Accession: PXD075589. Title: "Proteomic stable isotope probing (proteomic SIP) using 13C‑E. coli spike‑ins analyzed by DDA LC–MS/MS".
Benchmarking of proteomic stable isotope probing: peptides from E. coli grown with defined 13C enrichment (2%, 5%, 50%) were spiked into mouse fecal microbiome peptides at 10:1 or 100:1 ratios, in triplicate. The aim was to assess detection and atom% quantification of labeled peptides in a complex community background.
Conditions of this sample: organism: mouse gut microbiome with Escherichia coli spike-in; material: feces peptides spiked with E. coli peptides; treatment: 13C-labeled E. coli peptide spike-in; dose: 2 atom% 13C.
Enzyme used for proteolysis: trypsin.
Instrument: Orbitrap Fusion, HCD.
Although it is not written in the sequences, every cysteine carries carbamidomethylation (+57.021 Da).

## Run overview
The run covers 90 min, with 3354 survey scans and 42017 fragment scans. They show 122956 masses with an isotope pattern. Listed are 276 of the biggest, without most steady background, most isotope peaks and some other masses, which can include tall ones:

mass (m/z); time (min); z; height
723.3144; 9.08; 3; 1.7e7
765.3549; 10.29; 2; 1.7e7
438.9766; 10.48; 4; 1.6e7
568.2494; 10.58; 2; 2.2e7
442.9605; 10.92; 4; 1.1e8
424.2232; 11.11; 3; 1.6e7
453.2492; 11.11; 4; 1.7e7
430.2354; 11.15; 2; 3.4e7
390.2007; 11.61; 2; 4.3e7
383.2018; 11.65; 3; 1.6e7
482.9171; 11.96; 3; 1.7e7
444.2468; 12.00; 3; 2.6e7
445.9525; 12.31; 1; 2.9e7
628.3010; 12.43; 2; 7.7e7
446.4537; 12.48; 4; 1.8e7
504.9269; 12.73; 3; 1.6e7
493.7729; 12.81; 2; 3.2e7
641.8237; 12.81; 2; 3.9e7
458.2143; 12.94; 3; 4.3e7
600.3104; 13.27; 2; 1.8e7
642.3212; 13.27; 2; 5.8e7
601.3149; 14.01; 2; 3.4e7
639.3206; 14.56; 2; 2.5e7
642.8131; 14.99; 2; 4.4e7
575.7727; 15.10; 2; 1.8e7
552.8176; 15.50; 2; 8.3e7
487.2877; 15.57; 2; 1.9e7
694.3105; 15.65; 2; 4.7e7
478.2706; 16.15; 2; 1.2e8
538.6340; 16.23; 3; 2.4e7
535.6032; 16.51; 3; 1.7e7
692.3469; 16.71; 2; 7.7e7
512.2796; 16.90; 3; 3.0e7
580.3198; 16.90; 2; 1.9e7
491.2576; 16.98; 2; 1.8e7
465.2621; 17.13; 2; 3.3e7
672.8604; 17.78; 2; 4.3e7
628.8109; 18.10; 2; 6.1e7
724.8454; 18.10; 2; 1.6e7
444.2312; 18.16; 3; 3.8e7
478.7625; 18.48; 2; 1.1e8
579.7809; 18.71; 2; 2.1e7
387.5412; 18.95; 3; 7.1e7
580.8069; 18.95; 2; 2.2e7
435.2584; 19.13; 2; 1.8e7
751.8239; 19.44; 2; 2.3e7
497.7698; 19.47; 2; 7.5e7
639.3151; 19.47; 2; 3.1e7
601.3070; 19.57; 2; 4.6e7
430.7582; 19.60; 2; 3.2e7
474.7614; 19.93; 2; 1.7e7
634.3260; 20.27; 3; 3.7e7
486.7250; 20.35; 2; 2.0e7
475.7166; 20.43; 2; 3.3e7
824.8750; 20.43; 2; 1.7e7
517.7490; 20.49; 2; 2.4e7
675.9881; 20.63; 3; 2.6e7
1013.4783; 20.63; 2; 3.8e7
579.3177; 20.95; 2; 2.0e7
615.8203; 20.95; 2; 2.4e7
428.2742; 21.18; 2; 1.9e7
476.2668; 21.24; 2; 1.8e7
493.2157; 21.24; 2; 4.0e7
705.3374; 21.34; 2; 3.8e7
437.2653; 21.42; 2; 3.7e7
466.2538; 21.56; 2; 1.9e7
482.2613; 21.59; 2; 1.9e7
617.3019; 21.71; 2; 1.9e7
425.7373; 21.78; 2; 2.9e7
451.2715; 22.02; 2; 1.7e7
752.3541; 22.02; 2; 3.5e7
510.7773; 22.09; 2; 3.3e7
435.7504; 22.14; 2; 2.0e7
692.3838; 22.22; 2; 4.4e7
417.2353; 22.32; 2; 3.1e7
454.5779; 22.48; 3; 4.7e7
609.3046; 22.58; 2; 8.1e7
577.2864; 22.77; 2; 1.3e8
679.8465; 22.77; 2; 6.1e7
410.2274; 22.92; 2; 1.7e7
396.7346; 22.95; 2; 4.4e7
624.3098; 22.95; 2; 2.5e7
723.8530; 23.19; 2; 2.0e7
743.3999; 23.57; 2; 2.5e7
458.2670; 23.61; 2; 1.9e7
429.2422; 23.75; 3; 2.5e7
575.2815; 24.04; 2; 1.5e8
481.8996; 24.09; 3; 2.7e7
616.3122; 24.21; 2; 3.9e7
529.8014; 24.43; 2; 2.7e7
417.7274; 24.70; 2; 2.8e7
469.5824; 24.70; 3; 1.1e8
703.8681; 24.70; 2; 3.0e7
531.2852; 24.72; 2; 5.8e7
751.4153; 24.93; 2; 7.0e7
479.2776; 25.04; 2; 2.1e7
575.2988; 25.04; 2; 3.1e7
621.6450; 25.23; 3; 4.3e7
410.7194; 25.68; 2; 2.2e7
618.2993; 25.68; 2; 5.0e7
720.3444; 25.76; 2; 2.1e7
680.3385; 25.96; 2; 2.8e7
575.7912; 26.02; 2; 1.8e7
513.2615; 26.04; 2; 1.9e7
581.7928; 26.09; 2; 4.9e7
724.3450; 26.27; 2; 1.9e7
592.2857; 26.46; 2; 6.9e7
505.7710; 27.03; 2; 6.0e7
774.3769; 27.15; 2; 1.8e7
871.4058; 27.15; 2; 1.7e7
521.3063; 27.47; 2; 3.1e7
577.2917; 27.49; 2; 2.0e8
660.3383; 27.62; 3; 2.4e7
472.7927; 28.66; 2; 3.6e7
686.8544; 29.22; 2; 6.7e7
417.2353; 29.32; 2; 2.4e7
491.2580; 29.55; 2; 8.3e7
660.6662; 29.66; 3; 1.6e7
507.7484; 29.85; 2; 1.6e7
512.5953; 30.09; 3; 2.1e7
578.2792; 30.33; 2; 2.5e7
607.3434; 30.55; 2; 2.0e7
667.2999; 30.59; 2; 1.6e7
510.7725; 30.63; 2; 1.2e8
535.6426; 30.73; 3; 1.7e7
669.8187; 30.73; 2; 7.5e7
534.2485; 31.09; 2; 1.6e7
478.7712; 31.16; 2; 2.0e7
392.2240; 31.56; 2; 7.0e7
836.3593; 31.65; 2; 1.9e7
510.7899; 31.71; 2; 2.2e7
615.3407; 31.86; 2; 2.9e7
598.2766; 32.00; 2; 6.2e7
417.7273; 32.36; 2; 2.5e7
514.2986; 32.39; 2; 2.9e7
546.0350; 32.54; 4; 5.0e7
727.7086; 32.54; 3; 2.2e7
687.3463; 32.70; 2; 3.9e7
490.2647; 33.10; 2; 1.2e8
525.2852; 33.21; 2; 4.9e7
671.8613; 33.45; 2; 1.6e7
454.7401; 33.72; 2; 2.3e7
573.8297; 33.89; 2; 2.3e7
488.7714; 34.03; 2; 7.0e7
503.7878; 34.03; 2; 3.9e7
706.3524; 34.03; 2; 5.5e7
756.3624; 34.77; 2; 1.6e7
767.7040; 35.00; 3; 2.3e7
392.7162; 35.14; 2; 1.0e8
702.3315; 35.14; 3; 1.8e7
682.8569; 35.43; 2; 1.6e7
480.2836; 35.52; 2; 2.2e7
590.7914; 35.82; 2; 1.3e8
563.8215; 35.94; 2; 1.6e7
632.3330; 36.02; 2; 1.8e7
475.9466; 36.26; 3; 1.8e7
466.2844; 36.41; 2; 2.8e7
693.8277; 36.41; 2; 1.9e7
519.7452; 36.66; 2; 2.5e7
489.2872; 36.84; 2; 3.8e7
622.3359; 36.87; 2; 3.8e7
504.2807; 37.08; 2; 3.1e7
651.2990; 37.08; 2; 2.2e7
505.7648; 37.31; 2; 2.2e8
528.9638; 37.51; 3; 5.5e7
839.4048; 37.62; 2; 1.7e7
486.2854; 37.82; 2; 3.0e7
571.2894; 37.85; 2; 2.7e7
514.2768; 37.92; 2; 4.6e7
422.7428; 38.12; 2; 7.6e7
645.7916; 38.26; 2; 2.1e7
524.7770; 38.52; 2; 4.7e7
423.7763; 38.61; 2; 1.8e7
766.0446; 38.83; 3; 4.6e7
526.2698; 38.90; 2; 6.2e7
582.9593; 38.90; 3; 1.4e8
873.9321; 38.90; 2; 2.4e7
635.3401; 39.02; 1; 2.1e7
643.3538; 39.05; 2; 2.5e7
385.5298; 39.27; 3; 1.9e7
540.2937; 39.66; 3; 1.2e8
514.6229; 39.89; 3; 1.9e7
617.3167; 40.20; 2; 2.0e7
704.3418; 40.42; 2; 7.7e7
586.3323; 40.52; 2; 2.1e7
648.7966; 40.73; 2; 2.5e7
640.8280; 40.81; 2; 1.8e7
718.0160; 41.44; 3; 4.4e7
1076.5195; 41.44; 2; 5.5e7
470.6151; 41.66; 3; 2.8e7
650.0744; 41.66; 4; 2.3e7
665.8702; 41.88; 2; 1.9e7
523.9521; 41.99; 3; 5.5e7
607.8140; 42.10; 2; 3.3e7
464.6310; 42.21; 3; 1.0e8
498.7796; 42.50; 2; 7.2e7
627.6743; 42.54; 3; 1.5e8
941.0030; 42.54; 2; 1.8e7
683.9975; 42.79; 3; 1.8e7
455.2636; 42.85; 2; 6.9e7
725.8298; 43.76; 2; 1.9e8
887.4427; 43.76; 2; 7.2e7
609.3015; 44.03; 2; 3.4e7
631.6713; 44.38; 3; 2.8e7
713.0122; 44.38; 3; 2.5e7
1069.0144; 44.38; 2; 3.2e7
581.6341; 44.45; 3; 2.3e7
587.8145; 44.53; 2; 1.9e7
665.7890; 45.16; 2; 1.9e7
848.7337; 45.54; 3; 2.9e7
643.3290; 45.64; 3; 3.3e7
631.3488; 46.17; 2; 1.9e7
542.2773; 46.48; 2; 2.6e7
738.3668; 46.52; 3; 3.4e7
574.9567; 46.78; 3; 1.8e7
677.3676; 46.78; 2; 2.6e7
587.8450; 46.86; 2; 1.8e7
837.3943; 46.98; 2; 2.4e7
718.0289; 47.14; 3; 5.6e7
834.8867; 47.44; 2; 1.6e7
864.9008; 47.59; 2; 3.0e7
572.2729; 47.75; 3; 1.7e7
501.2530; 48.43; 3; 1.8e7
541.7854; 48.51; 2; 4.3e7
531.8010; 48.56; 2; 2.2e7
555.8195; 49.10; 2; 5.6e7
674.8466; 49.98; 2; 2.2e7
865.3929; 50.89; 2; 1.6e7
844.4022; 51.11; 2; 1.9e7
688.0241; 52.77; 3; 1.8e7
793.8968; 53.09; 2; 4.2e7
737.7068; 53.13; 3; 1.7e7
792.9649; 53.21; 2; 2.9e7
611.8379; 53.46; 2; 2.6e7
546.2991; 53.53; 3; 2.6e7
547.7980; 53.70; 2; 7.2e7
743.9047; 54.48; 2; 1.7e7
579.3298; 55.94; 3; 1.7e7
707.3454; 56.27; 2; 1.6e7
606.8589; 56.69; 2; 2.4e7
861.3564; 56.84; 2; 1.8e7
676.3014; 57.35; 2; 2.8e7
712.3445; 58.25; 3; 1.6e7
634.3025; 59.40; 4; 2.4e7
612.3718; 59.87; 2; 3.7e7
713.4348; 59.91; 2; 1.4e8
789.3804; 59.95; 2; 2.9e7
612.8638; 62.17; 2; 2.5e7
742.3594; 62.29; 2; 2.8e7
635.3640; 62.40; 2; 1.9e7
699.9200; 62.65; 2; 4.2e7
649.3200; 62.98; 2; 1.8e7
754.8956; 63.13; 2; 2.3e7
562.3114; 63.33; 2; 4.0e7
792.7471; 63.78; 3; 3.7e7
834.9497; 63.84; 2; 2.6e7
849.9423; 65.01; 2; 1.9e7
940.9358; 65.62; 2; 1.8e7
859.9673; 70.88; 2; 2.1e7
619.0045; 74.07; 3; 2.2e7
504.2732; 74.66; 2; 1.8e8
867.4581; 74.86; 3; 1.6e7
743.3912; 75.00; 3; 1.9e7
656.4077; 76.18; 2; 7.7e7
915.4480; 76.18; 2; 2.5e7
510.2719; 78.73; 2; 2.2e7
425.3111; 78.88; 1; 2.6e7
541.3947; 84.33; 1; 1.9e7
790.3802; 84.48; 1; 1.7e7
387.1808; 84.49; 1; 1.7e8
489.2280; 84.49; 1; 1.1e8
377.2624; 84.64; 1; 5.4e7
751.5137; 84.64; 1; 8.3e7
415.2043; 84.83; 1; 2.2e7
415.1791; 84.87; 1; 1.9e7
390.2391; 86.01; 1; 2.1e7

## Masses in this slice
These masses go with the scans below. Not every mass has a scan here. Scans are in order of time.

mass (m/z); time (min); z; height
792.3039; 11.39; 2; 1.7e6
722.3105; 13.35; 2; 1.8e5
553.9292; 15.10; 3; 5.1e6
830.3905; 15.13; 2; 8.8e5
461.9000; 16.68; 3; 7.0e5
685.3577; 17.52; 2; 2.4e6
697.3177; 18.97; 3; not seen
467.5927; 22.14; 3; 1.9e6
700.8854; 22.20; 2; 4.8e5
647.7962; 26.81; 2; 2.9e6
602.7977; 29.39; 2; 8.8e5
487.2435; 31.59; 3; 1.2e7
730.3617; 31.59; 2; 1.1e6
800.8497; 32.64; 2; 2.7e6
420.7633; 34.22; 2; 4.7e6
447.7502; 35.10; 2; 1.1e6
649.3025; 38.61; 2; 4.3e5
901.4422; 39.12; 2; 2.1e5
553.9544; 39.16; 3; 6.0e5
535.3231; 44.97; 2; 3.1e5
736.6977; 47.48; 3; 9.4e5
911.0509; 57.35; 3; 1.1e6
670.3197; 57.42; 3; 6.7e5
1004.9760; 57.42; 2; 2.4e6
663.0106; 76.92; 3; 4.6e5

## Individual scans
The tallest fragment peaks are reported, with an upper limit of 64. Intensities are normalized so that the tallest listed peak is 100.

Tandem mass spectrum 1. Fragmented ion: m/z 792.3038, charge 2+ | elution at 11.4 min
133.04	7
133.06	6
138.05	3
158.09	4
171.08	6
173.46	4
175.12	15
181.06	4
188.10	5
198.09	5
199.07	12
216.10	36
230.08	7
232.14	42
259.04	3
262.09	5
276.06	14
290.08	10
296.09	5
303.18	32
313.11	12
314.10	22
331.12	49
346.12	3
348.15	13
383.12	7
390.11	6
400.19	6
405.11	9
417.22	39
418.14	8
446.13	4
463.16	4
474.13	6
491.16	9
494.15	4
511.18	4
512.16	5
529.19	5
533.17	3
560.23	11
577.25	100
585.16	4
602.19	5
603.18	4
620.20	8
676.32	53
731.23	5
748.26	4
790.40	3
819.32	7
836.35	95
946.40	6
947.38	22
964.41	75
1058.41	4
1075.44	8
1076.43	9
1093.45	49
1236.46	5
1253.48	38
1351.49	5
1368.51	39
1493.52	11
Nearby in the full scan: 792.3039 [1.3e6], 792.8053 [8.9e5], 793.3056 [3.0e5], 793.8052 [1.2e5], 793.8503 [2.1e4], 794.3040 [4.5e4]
Matched peaks: 175.12 y1 +R, 232.14 y2 +G, 303.18 y3 +A, 417.22 y4 +N, 577.25 y5 +C, 676.32 y6 +V, 836.35 y7 +C, 964.41 y8 +Q, 1093.45 y9 +E, 1253.48 y10 +C, 1368.51 y11 +D, 216.10 b2 +TN, 331.12 b3 +D, 491.16 b4 +C, 620.20 b5 +E, 748.26 b6 +Q, 158.09 y1-NH3, 400.19 y4-NH3, 560.23 y5-NH3, 819.32 y7-NH3, 947.38 y8-NH3, 1075.44 y9-H2O, 1076.43 y9-NH3, 1236.46 y10-NH3, 1351.49 y11-NH3, 198.09 b2-H2O, 199.07 b2-NH3, 313.11 b3-H2O, 314.10 b3-NH3, 474.13 b4-NH3, 602.19 b5-H2O, 731.23 b6-NH3, 188.10 a2, 463.16 a4, 230.08 int ND, 262.09 int CE-CO, 276.06 int DC, 290.08 int CE, 346.12 int CNA, 390.11 int NDC, 405.11 int DCE, 418.14 int CEQ, 533.17 int DCEQ, 133.04 imm(C(cam))
Proposed sequence: TNDCEQCVCNAGR
Conf.: near certain, 99%
Lower-ranked matches: none in contention

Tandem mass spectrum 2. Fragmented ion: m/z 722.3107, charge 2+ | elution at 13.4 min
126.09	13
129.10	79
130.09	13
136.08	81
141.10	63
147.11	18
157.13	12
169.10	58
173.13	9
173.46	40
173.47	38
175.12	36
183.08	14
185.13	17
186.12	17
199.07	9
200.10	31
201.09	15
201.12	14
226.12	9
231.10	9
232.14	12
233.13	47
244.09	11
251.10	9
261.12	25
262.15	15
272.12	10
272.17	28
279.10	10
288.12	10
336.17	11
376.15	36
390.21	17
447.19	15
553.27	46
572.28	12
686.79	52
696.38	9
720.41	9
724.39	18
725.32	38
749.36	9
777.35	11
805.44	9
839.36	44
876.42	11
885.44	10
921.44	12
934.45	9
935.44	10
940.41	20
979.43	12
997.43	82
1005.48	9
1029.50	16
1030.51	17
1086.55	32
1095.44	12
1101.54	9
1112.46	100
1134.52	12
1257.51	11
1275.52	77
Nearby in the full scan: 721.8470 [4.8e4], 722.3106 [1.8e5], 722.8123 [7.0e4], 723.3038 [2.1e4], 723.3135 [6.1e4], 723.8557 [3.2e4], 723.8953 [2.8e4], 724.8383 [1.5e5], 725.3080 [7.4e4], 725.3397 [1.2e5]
Matched peaks: 175.12 y1 +R, 262.15 y2 +S, 390.21 y3 +Q, 553.27 y4 +Y, 725.32 y6 +GD, 839.36 y7 +N, 940.41 y8 +T, 997.43 y9 +G, 1112.46 y10 +D, 1275.52 y11 +Y, 686.79 y12^2 +P, 169.10 b2 +AP, 447.19 b4 +YD, 979.43 y9-H2O, 1095.44 y10-NH3, 1257.51 y11-H2O, 141.10 a2, 233.13 int PY-CO, 251.10 int YD-CO, 261.12 int PY, 279.10 int YD, 376.15 int PYD, 136.08 imm(Y)
Proposed sequence: APYDGTNGDYQSR
Conf.: near certain, 99%
Lower-ranked matches: none in contention

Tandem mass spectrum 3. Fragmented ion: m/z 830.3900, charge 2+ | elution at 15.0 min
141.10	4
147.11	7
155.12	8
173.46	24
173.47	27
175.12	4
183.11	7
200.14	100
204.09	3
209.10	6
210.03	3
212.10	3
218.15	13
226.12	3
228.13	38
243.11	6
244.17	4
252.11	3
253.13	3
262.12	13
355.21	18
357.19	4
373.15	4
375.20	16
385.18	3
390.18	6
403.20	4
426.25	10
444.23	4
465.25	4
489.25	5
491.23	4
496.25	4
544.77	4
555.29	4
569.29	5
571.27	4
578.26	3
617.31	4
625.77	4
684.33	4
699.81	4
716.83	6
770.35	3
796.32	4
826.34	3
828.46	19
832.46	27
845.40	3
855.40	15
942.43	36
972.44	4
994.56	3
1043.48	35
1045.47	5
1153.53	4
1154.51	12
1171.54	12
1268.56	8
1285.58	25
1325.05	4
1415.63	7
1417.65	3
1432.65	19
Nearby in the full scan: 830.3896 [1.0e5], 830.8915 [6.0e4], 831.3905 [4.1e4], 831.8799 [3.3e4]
Matched peaks: 147.11 y1 +K, 218.15 y2 +A, 355.21 y3 +H, 426.25 y4 +A, 555.29 y5 +E, 684.33 y6 +E, 855.40 y8 +GN, 942.43 y9 +S, 1043.48 y10 +T, 1171.54 y11 +Q, 1285.58 y12 +N, 1432.65 y13 +F, 716.83 y13^2, 228.13 b2 +NI, 375.20 b3 +F, 489.25 b4 +N, 617.31 b5 +Q, 1153.53 y11-H2O, 1154.51 y11-NH3, 1268.56 y12-NH3, 1415.63 y13-NH3, 357.19 b3-H2O, 200.14 a2, 209.10 int AH, 243.11 int NQ, 262.12 int FN, 390.18 int FNQ, 491.23 int FNQT
Proposed sequence: NIFNQTSGNEEAHAK
Conf.: near certain, 99%
Lower-ranked matches: none in contention

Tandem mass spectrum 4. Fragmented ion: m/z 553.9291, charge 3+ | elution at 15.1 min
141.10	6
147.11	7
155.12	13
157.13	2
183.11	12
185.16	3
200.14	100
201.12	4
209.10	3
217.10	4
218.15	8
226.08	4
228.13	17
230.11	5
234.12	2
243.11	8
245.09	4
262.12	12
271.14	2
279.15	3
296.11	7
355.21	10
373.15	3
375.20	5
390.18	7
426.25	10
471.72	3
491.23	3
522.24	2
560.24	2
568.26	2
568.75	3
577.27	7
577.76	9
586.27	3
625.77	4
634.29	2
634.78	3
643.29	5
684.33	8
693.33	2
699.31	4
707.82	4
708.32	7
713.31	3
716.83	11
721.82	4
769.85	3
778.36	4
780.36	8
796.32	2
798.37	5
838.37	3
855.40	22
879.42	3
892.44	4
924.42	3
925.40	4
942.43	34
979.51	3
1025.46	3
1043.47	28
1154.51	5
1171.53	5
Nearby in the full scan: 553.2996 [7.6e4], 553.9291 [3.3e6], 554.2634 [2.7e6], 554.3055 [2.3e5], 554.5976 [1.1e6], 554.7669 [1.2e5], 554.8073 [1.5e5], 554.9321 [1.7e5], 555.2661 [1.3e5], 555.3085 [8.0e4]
The same neutral mass as scan 3, at another charge and at about the same time. The peaks in common include that scan's y3, y4, y6, y8, y9, y10, y11 and y13^2.
Matched peaks: 147.11 y1 +K, 218.15 y2 +A, 355.21 y3 +H, 426.25 y4 +A, 684.33 y6 +EE, 798.37 y7 +N, 855.40 y8 +G, 942.43 y9 +S, 471.72 y9^2, 1043.47 y10 +T, 522.24 y10^2, 1171.53 y11 +Q, 586.27 y11^2, 643.29 y12^2 +N, 716.83 y13^2 +F, 228.13 b2 +NI, 375.20 b3 +F, 721.82 b13^2, 201.12 y2-NH3, 780.36 y7-H2O, 838.37 y8-NH3, 924.42 y9-H2O, 925.40 y9-NH3, 1025.46 y10-H2O, 1154.51 y11-NH3, 577.27 y11-H2O^2, 577.76 y11-NH3^2, 634.29 y12-H2O^2, 634.78 y12-NH3^2, 707.82 y13-H2O^2, 708.32 y13-NH3^2, 713.31 b13-NH3^2, 200.14 a2, 209.10 int AH, 230.11 int QT, 234.12 int FN-CO, 243.11 int NQ, 262.12 int FN, 390.18 int FNQ, 491.23 int FNQT
Proposed sequence: NIFNQTSGNEEAHAK
Conf.: near certain, 99%
Lower-ranked matches: none in contention

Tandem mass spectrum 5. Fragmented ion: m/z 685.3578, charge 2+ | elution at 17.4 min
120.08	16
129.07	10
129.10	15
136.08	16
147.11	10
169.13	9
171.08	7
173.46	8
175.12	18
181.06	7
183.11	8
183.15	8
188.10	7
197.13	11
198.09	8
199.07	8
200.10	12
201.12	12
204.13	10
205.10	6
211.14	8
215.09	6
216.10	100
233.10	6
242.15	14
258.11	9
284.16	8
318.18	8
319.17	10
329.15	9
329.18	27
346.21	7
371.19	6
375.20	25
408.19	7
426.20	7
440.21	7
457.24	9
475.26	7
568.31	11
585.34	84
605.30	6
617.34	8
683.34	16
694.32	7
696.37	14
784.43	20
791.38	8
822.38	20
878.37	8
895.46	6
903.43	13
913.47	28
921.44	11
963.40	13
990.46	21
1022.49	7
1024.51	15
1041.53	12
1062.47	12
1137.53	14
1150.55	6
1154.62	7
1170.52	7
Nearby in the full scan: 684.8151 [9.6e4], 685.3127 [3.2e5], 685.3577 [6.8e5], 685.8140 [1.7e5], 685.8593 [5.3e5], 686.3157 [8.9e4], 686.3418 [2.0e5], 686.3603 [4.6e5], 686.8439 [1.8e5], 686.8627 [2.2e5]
Matched peaks: 147.11 y1 +K, 204.13 y2 +G, 318.18 y3 +N, 375.20 y4 +G, 585.34 y6 +PL, 784.43 y8 +AQ, 913.47 y9 +E, 1041.53 y10 +Q, 1154.62 y11 +L, 216.10 b2 +TN, 329.18 b3 +L, 457.24 b4 +Q, 129.10 y1-H2O, 568.31 y6-NH3, 696.37 y7-NH3, 895.46 y9-H2O, 1024.51 y10-NH3, 198.09 b2-H2O, 199.07 b2-NH3, 440.21 b4-NH3, 188.10 a2, 183.15 int PL-CO, 211.14 int PL, 242.15 int LQ, 258.11 int QE, 371.19 int LQE, 426.20 int EAQP
Proposed sequence: TNLQEAQPLGNGK
Conf.: near certain, 99%
Lower-ranked matches: none in contention
Likely interfering peptide: AQESYWAGNSTR [z=2] - 175.12 y1, 200.10 b2, 329.15 b3, 605.30 y6, 791.38 y7, 1170.52 y10

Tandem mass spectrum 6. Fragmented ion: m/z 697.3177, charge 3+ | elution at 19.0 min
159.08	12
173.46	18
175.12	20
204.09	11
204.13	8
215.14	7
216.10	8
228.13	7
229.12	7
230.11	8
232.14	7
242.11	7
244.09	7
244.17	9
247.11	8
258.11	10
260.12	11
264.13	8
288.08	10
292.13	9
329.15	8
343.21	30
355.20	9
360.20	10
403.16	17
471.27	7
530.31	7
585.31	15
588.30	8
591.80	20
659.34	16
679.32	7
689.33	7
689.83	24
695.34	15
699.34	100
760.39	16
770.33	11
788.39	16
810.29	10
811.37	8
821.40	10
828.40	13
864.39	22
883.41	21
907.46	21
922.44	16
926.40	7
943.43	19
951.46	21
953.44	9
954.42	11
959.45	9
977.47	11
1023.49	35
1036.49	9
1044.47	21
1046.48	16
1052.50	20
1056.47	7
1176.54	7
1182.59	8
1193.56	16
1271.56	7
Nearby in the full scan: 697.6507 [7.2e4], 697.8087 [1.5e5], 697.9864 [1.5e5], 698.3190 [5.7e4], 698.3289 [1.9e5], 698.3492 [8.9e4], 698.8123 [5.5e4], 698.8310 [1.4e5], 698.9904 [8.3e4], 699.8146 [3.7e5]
Matched peaks: 175.12 y1 +R, 343.21 y3 +PA, 471.27 y4 +Q, 585.31 y5 +N, 828.40 y7 +QD, 943.43 y8 +D, 1044.47 y9 +T, 228.13 b3 +GGI, 770.33 b8, 883.41 b9 +L, 1046.48 b10 +Y, 811.37 y7-NH3, 926.40 y8-NH3
Proposed sequence: GGIGHTSCLYTDQDNQPAR
Conf.: near certain, 99%
Lower-ranked matches: none in contention

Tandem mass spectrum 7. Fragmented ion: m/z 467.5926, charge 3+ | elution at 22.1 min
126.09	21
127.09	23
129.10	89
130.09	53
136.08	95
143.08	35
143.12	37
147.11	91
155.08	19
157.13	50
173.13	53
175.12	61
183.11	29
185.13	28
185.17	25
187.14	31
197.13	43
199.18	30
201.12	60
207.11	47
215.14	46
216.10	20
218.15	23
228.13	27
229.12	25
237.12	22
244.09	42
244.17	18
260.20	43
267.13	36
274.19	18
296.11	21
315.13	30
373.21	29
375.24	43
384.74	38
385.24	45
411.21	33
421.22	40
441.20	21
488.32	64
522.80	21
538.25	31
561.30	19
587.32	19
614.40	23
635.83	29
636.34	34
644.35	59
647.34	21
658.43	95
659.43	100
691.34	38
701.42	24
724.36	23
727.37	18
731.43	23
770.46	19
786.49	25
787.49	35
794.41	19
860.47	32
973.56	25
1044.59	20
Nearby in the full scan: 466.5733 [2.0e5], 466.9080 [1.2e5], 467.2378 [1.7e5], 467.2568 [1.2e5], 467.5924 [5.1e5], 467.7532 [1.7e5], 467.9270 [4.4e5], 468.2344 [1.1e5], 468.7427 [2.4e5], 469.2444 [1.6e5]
Matched peaks: 147.11 y1 +K, 260.20 y2 +I, 731.43 y6, 860.47 y7 +E, 973.56 y8 +L, 1044.59 y9 +A, 522.80 y9^2, 587.32 y10^2 +E, 644.35 y11^2 +N, 228.13 b2 +IN, 129.10 y1-H2O, 130.09 y1-NH3, 635.83 y11-NH3^2
Proposed sequence: INEALEKDEVIK
Conf.: near certain, 99%
Lower-ranked matches: none in contention

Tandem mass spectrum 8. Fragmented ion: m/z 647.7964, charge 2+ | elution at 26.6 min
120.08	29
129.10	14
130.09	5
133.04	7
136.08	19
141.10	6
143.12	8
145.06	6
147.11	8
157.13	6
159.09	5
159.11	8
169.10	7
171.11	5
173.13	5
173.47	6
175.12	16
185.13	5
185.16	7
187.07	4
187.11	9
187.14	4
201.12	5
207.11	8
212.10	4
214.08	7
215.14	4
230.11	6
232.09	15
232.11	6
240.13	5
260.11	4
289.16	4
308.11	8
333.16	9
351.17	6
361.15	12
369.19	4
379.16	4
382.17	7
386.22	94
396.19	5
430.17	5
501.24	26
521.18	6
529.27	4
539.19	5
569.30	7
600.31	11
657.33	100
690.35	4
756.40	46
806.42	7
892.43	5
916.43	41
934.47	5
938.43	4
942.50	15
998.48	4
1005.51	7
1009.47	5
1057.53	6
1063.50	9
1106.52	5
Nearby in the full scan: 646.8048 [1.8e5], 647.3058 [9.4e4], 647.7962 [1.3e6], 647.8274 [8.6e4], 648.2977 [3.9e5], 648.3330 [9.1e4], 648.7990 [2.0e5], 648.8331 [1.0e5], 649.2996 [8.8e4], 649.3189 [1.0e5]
Matched peaks: 175.12 y1 +R, 289.16 y2 +N, 386.22 y3 +P, 501.24 y4 +D, 600.31 y5 +V, 657.33 y6 +G, 756.40 y7 +V, 916.43 y8 +C, 1063.50 y9 +F, 145.06 b2 +SG, 232.09 b3 +S, 379.16 b4 +F, 539.19 b5 +C, 369.19 y3-NH3, 214.08 b3-H2O, 361.15 b4-H2O, 521.18 b5-H2O, 351.17 a4, 212.10 int PN, 232.11 int CV-CO, 260.11 int CV, 308.11 int FC, 120.08 imm(F), 133.04 imm(C(cam))
Proposed sequence: SGSFCVGVDPNR
Conf.: near certain, 99%
Lower-ranked matches: none in contention

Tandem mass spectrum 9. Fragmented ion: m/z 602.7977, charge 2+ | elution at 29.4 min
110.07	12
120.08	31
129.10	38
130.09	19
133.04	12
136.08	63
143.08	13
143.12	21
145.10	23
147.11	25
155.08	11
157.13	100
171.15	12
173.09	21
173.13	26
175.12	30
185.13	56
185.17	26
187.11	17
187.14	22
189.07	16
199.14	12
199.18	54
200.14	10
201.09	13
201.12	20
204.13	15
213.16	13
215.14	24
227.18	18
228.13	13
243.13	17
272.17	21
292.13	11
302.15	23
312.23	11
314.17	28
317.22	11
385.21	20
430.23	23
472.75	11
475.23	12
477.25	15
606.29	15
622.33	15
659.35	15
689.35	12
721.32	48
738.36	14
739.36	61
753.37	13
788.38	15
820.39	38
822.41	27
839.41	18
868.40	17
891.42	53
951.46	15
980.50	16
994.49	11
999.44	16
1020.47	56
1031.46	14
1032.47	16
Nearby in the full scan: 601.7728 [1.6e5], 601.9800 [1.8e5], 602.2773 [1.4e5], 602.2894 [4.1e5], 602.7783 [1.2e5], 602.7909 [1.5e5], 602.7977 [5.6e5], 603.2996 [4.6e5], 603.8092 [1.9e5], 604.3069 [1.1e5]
Matched peaks: 147.11 y1 +K, 204.13 y2 +G, 317.22 y3 +L, 477.25 y4 +C, 606.29 y5 +E, 721.32 y6 +D, 820.39 y7 +V, 891.42 y8 +A, 1020.47 y9 +E, 185.13 b2 +AL, 314.17 b3 +E, 385.21 b4 +A, 129.10 y1-H2O, 130.09 y1-NH3, 187.11 y2-NH3, 157.13 a2, 133.04 imm(C(cam))
Proposed sequence: ALEAVDECLGK
Conf.: near certain, 99%
Lower-ranked matches: none in contention

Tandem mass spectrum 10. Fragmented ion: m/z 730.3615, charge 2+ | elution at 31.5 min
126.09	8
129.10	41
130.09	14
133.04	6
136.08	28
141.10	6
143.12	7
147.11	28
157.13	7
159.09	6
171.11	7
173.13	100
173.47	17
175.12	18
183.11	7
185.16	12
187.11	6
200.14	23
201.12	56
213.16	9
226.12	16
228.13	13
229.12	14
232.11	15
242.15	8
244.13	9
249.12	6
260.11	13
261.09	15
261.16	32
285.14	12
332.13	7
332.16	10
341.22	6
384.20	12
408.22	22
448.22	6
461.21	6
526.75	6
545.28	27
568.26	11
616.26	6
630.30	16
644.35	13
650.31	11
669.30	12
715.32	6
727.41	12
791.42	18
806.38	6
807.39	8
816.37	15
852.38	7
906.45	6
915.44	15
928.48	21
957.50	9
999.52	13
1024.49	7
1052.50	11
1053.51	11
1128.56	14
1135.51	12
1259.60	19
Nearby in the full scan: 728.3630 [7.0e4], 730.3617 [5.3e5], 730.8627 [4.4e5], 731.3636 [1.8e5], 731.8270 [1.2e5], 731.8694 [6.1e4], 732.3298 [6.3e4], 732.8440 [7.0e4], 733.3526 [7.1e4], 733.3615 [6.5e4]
Matched peaks: 147.11 y1 +K, 261.16 y2 +N, 408.22 y3 +F, 545.28 y4 +H, 644.35 y5 +V, 791.42 y6 +F, 928.48 y7 +H, 999.52 y8 +A, 1128.56 y9 +E, 1259.60 y10 +M, 630.30 y10^2, 201.12 b2 +SI, 332.16 b3 +M, 461.21 b4 +E, 669.30 b6 +AH, 816.37 b7 +F, 915.44 b8 +V, 1052.50 b9 +H, 526.75 b9^2, 129.10 y1-H2O, 130.09 y1-NH3, 244.13 y2-NH3, 183.11 b2-H2O, 173.13 a2, 261.09 int ME, 285.14 int HF, 332.13 int MEA, 384.20 int HFV, 1053.51 b9+i
Proposed sequence: SIMEAHFVHFNK
Conf.: near certain, 99%
Lower-ranked matches: none in contention

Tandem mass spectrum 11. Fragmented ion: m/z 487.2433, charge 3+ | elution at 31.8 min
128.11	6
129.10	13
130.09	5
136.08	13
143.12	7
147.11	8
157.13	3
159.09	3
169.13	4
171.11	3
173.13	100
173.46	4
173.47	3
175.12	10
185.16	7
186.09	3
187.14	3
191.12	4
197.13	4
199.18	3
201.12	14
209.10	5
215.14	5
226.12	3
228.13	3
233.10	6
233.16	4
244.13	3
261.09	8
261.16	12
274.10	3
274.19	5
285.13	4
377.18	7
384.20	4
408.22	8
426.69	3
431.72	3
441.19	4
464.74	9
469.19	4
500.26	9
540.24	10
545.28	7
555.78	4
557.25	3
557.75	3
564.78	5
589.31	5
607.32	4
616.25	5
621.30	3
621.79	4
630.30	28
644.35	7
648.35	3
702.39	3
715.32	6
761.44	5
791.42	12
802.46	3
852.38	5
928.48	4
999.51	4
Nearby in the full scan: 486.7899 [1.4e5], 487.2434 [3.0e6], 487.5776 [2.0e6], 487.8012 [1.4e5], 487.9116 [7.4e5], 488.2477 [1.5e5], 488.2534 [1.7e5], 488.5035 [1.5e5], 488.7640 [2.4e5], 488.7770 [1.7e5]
Same neutral mass as scan 10, in a different charge state and at about the same time. Recurring here: scan 10's y2, y3, y4, y5, y6, y7, y8 and y10^2.
Matched peaks: 147.11 y1 +K, 261.16 y2 +N, 408.22 y3 +F, 545.28 y4 +H, 644.35 y5 +V, 791.42 y6 +F, 928.48 y7 +H, 464.74 y7^2, 999.51 y8 +A, 500.26 y8^2, 564.78 y9^2 +E, 630.30 y10^2 +M, 201.12 b2 +SI, 129.10 y1-H2O, 130.09 y1-NH3, 244.13 y2-NH3, 555.78 y9-H2O^2, 621.30 y10-H2O^2, 621.79 y10-NH3^2, 173.13 a2, 209.10 int AH, 233.10 int ME-CO, 261.09 int ME, 285.13 int HF, 384.20 int HFV, 469.19 int MEAH
Proposed sequence: SIMEAHFVHFNK
Conf.: near certain, 99%
Lower-ranked matches: none in contention

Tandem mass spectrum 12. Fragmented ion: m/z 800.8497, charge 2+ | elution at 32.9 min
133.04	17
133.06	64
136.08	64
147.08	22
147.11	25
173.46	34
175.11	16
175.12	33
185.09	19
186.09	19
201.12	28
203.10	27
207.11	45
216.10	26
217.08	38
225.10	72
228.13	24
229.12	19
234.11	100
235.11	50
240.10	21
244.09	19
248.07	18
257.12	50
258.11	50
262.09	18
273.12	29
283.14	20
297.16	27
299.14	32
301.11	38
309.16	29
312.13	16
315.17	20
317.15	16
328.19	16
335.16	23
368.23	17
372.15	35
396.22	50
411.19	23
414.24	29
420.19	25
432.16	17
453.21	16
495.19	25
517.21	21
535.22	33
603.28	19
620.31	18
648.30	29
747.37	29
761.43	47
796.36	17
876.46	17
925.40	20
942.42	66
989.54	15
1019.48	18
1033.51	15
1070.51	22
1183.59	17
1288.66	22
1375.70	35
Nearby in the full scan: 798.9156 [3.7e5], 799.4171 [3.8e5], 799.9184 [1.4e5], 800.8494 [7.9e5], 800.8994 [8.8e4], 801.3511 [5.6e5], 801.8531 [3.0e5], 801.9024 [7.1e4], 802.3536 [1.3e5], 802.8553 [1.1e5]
Matched peaks: 133.06 y1 +N, 234.11 y2 +T, 335.16 y3 +T, 495.19 y4 +C, 235.11 b2 +YA, 420.19 b4 +GQ, 535.22 b5 +D, 648.30 b6 +I, 747.37 b7 +V, 1019.48 b10 +SNA, 216.10 y2-H2O, 217.08 y2-NH3, 317.15 y3-H2O, 517.21 b5-H2O, 207.11 a2, 620.31 a6, 257.12 int AGQ, 273.12 int SNA, 301.11 int GQD, 328.19 int DIV, 372.15 int AGQD, 414.24 int IVSN, 133.04 imm(C(cam)), 136.08 imm(Y)
Proposed sequence: YAGQDIVSNASCTTN
Conf.: near certain, 99%
Lower-ranked matches: none in contention

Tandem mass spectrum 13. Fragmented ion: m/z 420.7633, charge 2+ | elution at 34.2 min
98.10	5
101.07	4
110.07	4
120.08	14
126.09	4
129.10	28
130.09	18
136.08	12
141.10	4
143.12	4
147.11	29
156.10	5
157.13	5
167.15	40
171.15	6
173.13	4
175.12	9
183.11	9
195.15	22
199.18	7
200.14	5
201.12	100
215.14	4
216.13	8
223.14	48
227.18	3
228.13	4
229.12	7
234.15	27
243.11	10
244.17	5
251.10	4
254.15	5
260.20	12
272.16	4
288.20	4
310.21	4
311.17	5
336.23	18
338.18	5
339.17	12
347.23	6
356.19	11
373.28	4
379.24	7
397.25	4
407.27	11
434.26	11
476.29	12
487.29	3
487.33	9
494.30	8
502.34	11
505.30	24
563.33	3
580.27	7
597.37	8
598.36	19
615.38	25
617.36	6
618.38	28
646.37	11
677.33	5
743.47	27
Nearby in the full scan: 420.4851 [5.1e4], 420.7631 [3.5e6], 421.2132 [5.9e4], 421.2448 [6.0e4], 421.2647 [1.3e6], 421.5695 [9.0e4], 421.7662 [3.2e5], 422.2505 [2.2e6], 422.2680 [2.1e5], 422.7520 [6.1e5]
Matched peaks: 147.11 y1 +K, 260.20 y2 +I, 347.23 y3 +S, 434.26 y4 +S, 743.47 y7 +IVP, 310.21 b3 +PIV, 407.27 b4 +P, 494.30 b5 +S, 129.10 y1-H2O, 130.09 y1-NH3, 476.29 b5-H2O
Proposed sequence: PIVPSSIK
Conf.: near certain, 99%
Lower-ranked matches: none in contention

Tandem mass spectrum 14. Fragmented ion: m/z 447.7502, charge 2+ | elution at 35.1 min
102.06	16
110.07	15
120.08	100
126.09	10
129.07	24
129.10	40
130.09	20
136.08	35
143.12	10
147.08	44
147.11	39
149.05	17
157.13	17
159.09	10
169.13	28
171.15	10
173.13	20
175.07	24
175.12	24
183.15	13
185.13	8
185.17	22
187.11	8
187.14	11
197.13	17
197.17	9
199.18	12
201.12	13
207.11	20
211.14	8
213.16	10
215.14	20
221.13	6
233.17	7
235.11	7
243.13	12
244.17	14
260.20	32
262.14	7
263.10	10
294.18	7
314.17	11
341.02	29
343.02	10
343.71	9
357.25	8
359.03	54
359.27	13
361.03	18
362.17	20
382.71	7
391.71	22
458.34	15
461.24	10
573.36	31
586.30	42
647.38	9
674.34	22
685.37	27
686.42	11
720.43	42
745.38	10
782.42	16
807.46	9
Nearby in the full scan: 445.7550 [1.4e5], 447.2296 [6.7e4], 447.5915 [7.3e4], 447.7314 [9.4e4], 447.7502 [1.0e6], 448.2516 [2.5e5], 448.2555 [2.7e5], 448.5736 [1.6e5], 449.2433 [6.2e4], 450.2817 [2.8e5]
Matched peaks: 147.11 y1 +K, 260.20 y2 +L, 359.27 y3 +V, 458.34 y4 +V, 573.36 y5 +D, 720.43 y6 +F, 807.46 y7 +S, 175.07 b2 +SS, 129.10 y1-H2O, 130.09 y1-NH3, 147.08 a2, 314.17 int DVV, 362.17 int FDV, 461.24 int FDVV, 120.08 imm(F)
Proposed sequence: SSFDVVLK
Conf.: near certain, 99%
Lower-ranked matches: none in contention

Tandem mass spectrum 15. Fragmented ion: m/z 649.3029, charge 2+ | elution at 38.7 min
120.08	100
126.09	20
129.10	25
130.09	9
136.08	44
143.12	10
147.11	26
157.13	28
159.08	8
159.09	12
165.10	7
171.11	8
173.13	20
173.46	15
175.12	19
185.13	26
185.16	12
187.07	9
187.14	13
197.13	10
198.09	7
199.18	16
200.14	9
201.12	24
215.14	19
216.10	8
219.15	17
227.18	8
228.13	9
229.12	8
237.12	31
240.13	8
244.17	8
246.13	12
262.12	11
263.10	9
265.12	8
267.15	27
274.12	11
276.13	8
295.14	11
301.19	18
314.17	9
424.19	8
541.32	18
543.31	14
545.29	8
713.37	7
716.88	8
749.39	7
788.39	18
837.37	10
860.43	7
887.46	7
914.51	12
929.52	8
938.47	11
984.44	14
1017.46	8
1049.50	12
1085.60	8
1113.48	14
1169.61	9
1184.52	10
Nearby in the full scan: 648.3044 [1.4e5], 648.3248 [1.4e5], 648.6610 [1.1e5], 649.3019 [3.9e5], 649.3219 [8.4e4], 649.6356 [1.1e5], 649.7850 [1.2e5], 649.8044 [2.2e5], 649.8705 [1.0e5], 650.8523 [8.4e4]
Matched peaks: 147.11 y1 +K, 837.37 y7, 984.44 y8 +F, 1113.48 y9 +E, 1184.52 y10 +A, 185.13 b2 +IA, 314.17 b3 +E, 129.10 y1-H2O, 130.09 y1-NH3, 157.13 a2, 120.08 imm(F)
Proposed sequence: IAEFDDALM(+15.99)EK
Conf.: near certain, 99%
Lower-ranked matches: none in contention

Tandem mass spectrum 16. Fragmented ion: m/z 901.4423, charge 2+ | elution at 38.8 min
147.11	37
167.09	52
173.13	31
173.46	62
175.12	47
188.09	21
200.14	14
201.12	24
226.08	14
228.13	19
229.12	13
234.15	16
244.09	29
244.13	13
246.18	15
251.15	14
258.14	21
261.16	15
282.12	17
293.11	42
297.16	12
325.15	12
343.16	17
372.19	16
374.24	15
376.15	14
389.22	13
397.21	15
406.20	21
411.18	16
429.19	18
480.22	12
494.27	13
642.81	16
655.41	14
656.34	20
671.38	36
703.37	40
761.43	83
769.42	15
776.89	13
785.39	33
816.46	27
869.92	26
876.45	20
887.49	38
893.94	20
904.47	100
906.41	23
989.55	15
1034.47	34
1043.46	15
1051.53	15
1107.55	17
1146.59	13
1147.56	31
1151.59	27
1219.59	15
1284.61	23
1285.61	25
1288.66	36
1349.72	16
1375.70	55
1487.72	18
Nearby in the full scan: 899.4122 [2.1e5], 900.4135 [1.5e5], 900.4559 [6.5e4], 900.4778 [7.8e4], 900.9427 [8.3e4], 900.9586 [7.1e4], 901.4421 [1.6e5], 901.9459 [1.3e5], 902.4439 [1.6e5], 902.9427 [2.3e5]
Matched peaks: 147.11 y1 +K, 261.16 y3 +GG, 389.22 y4 +Q, 703.37 y8, 816.46 y9 +I, 887.49 y10 +A, 1146.59 y12 +CV, 1487.72 y15 +PDE, 201.12 b2 +SL, 244.13 y3-NH3, 372.19 y4-NH3, 297.16 b3-H2O, 173.13 a2
Proposed sequence: SLNPDECVAIGASVQGGK
Conf.: near certain, 99%
Lower-ranked matches: none in contention

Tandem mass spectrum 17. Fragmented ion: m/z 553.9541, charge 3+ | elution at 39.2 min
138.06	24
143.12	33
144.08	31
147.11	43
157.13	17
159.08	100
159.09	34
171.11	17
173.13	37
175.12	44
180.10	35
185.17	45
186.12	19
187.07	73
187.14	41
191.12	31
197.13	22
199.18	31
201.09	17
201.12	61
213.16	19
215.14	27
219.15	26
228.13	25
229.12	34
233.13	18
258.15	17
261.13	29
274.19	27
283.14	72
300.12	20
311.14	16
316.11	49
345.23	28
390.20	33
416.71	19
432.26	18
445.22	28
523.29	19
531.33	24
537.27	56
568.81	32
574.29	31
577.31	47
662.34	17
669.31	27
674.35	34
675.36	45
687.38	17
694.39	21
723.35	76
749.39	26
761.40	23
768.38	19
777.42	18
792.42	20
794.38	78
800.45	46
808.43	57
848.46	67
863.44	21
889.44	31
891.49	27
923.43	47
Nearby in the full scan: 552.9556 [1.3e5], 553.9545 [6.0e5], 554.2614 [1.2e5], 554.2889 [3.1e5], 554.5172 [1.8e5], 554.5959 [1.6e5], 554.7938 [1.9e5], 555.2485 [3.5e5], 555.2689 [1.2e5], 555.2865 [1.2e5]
Matched peaks: 147.11 y1 +K, 800.45 y8, 568.81 y12^2, 675.36 y14^2 +NV, 311.14 b2 +YF, 723.35 b7, 258.15 y2-H2O, 283.14 a2
Proposed sequence: YFNVAGAHPSGLIGEK
Conf.: very likely, 90%
Lower-ranked matches: none in contention

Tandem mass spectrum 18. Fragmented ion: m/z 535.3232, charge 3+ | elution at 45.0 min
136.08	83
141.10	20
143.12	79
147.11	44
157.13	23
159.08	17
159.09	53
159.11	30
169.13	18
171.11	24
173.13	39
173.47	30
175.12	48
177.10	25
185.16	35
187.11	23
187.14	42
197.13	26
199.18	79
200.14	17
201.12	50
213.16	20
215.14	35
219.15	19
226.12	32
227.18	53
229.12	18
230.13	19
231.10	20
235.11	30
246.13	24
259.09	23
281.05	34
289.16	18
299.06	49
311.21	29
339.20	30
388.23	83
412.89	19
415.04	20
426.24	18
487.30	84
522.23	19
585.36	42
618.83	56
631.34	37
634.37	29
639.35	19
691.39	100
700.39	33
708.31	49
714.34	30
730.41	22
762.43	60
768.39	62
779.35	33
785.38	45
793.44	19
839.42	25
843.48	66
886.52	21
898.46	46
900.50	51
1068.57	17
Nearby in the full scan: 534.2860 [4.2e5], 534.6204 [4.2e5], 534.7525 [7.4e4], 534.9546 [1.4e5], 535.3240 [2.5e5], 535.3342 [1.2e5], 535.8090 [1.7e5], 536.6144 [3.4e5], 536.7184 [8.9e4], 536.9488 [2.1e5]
Matched peaks: nothing assigned
Proposed sequence: none found

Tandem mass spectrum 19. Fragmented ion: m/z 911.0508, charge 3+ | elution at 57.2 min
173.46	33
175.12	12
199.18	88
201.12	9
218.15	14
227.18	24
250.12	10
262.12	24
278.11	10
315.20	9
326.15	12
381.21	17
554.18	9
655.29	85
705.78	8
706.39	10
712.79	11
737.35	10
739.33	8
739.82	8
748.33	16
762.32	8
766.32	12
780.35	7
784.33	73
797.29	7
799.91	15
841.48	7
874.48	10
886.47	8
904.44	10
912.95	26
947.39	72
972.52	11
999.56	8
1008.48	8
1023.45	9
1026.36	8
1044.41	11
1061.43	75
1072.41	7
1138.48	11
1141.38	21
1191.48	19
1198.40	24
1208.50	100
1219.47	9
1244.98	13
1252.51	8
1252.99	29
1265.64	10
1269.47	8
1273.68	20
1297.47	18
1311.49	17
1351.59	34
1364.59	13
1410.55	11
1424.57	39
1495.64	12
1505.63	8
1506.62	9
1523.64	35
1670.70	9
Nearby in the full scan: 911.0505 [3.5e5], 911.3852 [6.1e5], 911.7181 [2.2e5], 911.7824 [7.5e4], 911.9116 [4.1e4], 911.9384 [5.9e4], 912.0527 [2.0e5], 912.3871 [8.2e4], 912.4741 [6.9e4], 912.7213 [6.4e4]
Matched peaks: 218.15 y2 +AK, 381.21 y3 +Y, 655.29 y6 +GGC, 784.33 y7 +E, 947.39 y8 +Y, 1061.43 y9 +N, 1208.50 y10 +F, 1364.59 y12 +GV, 739.82 y13^2 +N, 1252.99 y22^2, 227.18 b2 +LI, 780.35 b7, 1023.45 b9 +GW, 1138.48 b10 +D, 1424.57 b13 +DNG, 712.79 b13^2, 1523.64 b14 +V, 762.32 b14^2, 1670.70 b15 +F, 201.12 y2-NH3, 766.32 y7-H2O, 1044.41 y9-NH3, 1191.48 y10-NH3, 1505.63 b14-H2O, 1506.62 b14-NH3, 199.18 a2, 1495.64 a14, 250.12 int NY-CO, 262.12 int FN, 278.11 int NY
Proposed sequence: LIGDDEHGWDDNGVFNYEGGCYAK
Conf.: near certain, 99%
Lower-ranked matches: none in contention

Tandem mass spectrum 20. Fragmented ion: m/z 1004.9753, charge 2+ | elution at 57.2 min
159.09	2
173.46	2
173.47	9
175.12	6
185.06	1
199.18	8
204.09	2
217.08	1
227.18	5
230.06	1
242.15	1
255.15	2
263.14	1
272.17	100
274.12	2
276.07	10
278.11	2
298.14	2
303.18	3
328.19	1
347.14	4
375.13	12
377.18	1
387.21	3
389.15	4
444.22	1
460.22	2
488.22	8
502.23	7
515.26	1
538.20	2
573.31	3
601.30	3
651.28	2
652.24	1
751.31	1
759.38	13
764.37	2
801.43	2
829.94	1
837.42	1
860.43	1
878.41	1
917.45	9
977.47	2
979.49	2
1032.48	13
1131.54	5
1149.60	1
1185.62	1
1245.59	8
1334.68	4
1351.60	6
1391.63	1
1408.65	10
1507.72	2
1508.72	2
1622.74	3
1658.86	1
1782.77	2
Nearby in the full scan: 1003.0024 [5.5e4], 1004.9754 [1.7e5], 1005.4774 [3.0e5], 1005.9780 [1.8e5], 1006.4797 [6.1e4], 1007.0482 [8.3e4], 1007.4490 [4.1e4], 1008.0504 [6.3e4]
Matched peaks: 175.12 y1 +R, 272.17 y2 +P, 444.22 y4 +GD, 515.26 y5 +A, 759.38 y7 +PF, 860.43 y8 +T, 917.45 y9 +G, 1032.48 y10 +D, 1131.54 y11 +V, 1245.59 y12 +N, 1408.65 y13 +Y, 1507.72 y14 +V, 1782.77 y16 +CD, 227.18 b2 +LI, 387.21 b3 +C, 502.23 b4 +D, 601.30 b5 +V, 764.37 b6 +Y, 878.41 b7 +N, 977.47 b8 +V, 1622.74 b15, 255.15 y2-NH3, 1391.63 y13-NH3, 199.18 a2, 573.31 a5, 263.14 int VY, 274.12 int IC, 276.07 int CD, 278.11 int YN, 375.13 int CDV, 377.18 int VYN, 389.15 int ICD, 488.22 int ICDV, 538.20 int CDVY, 1508.72 y14+i
Proposed sequence: LICDVYNVDGTPFAGDPR
Conf.: near certain, 99%
Lower-ranked matches: none in contention

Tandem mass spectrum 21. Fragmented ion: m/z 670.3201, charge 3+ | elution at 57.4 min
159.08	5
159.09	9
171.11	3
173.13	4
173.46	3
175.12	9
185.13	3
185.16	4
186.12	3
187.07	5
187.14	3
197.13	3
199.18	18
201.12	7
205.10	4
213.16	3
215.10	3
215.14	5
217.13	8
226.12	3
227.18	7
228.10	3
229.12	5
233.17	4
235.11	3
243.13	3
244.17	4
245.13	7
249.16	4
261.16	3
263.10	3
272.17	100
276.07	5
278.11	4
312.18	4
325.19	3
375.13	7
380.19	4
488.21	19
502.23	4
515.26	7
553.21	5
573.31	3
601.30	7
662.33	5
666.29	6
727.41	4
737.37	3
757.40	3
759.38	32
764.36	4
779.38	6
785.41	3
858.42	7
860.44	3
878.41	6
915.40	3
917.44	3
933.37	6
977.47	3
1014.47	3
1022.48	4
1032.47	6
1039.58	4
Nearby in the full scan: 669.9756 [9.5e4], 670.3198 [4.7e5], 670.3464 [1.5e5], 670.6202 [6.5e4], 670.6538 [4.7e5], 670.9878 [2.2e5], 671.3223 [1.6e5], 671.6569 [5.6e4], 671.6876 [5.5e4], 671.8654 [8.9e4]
Same neutral mass as scan 20, at another charge and at about the same time. Recurring here: that scan's b7, b8, y1, y2, y5, y7, y9 and y10.
Matched peaks: 175.12 y1 +R, 272.17 y2 +P, 515.26 y5 +AGD, 662.33 y6 +F, 759.38 y7 +P, 380.19 y7^2, 917.44 y9 +GT, 1032.47 y10 +D, 227.18 b2 +LI, 502.23 b4 +CD, 601.30 b5 +V, 764.36 b6 +Y, 878.41 b7 +N, 977.47 b8 +V, 1014.47 y10-H2O, 199.18 a2, 573.31 a5, 159.08 int GT, 215.10 int DV, 217.13 int PF-CO, 245.13 int PF, 276.07 int CD, 278.11 int YN, 375.13 int CDV, 488.21 int ICDV
Proposed sequence: LICDVYNVDGTPFAGDPR
Conf.: near certain, 99%
Lower-ranked matches: none in contention
Likely interfering peptide: GEEGWLLDMCK [z=2] - 187.07 b2, 553.21 y4, 666.29 y5, 779.38 y6, 1022.48 y8

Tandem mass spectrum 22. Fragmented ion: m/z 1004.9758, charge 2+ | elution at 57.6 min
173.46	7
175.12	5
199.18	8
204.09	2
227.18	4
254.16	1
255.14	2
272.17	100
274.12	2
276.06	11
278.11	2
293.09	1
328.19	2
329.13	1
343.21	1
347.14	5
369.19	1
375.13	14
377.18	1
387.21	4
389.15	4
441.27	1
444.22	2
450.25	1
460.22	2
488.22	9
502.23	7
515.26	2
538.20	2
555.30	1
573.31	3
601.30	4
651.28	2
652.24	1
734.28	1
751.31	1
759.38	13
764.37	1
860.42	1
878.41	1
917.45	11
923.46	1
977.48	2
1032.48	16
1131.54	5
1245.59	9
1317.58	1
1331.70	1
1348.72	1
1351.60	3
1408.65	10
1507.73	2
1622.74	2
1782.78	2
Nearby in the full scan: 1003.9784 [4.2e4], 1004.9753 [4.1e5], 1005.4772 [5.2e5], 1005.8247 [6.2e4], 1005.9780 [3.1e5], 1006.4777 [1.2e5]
The same precursor as scan 20 and at about the same time. Recurring here: scan 20's y8, y9, y10, y11, y12, y13, y14 and y16.
Matched peaks: 175.12 y1 +R, 272.17 y2 +P, 444.22 y4 +GD, 515.26 y5 +A, 759.38 y7 +PF, 860.42 y8 +T, 917.45 y9 +G, 1032.48 y10 +D, 1131.54 y11 +V, 1245.59 y12 +N, 1408.65 y13 +Y, 1507.73 y14 +V, 1782.78 y16 +CD, 227.18 b2 +LI, 387.21 b3 +C, 502.23 b4 +D, 601.30 b5 +V, 764.37 b6 +Y, 878.41 b7 +N, 977.48 b8 +V, 1622.74 b15, 254.16 y2-H2O, 255.14 y2-NH3, 369.19 b3-H2O, 199.18 a2, 573.31 a5, 274.12 int IC, 276.06 int CD, 278.11 int YN, 375.13 int CDV, 377.18 int VYN, 389.15 int ICD, 488.22 int ICDV, 538.20 int CDVY
Proposed sequence: LICDVYNVDGTPFAGDPR
Conf.: near certain, 99%
Lower-ranked matches: none in contention

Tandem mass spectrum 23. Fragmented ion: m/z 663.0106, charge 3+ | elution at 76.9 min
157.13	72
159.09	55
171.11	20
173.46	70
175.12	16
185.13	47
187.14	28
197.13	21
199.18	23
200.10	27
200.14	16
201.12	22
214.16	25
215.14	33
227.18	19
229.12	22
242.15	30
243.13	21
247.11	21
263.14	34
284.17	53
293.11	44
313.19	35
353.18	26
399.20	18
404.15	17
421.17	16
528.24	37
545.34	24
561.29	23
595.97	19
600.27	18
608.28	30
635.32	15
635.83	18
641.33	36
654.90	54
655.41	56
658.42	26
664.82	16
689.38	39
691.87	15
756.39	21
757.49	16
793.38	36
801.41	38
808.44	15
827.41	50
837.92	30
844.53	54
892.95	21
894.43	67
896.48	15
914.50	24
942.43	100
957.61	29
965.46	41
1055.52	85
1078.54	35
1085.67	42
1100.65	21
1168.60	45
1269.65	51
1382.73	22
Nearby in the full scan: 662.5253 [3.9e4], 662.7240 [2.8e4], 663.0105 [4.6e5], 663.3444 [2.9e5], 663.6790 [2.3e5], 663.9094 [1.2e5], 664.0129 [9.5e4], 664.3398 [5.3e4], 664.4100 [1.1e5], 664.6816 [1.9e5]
Matched peaks: nothing assigned
Proposed sequence: unknown

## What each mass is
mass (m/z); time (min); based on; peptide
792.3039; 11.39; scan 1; TNDCEQCVCNAGR
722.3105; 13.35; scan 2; APYDGTNGDYQSR
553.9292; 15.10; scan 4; NIFNQTSGNEEAHAK
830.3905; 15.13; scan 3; NIFNQTSGNEEAHAK
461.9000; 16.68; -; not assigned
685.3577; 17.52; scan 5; TNLQEAQPLGNGK
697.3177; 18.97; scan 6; GGIGHTSCLYTDQDNQPAR
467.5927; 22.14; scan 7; INEALEKDEVIK
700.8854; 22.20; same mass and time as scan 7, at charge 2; INEALEKDEVIK
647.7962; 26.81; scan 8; SGSFCVGVDPNR
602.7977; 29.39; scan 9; ALEAVDECLGK
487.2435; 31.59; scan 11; SIMEAHFVHFNK
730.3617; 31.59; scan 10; SIMEAHFVHFNK
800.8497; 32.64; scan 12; YAGQDIVSNASCTTN
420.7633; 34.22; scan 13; PIVPSSIK
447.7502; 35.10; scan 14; SSFDVVLK
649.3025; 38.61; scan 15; IAEFDDALM(+15.99)EK
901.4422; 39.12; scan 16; SLNPDECVAIGASVQGGK
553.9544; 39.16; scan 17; YFNVAGAHPSGLIGEK
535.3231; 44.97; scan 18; not assigned
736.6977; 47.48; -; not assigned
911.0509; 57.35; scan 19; LIGDDEHGWDDNGVFNYEGGCYAK
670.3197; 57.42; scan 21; LICDVYNVDGTPFAGDPR
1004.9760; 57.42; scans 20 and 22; LICDVYNVDGTPFAGDPR
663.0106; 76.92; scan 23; not assigned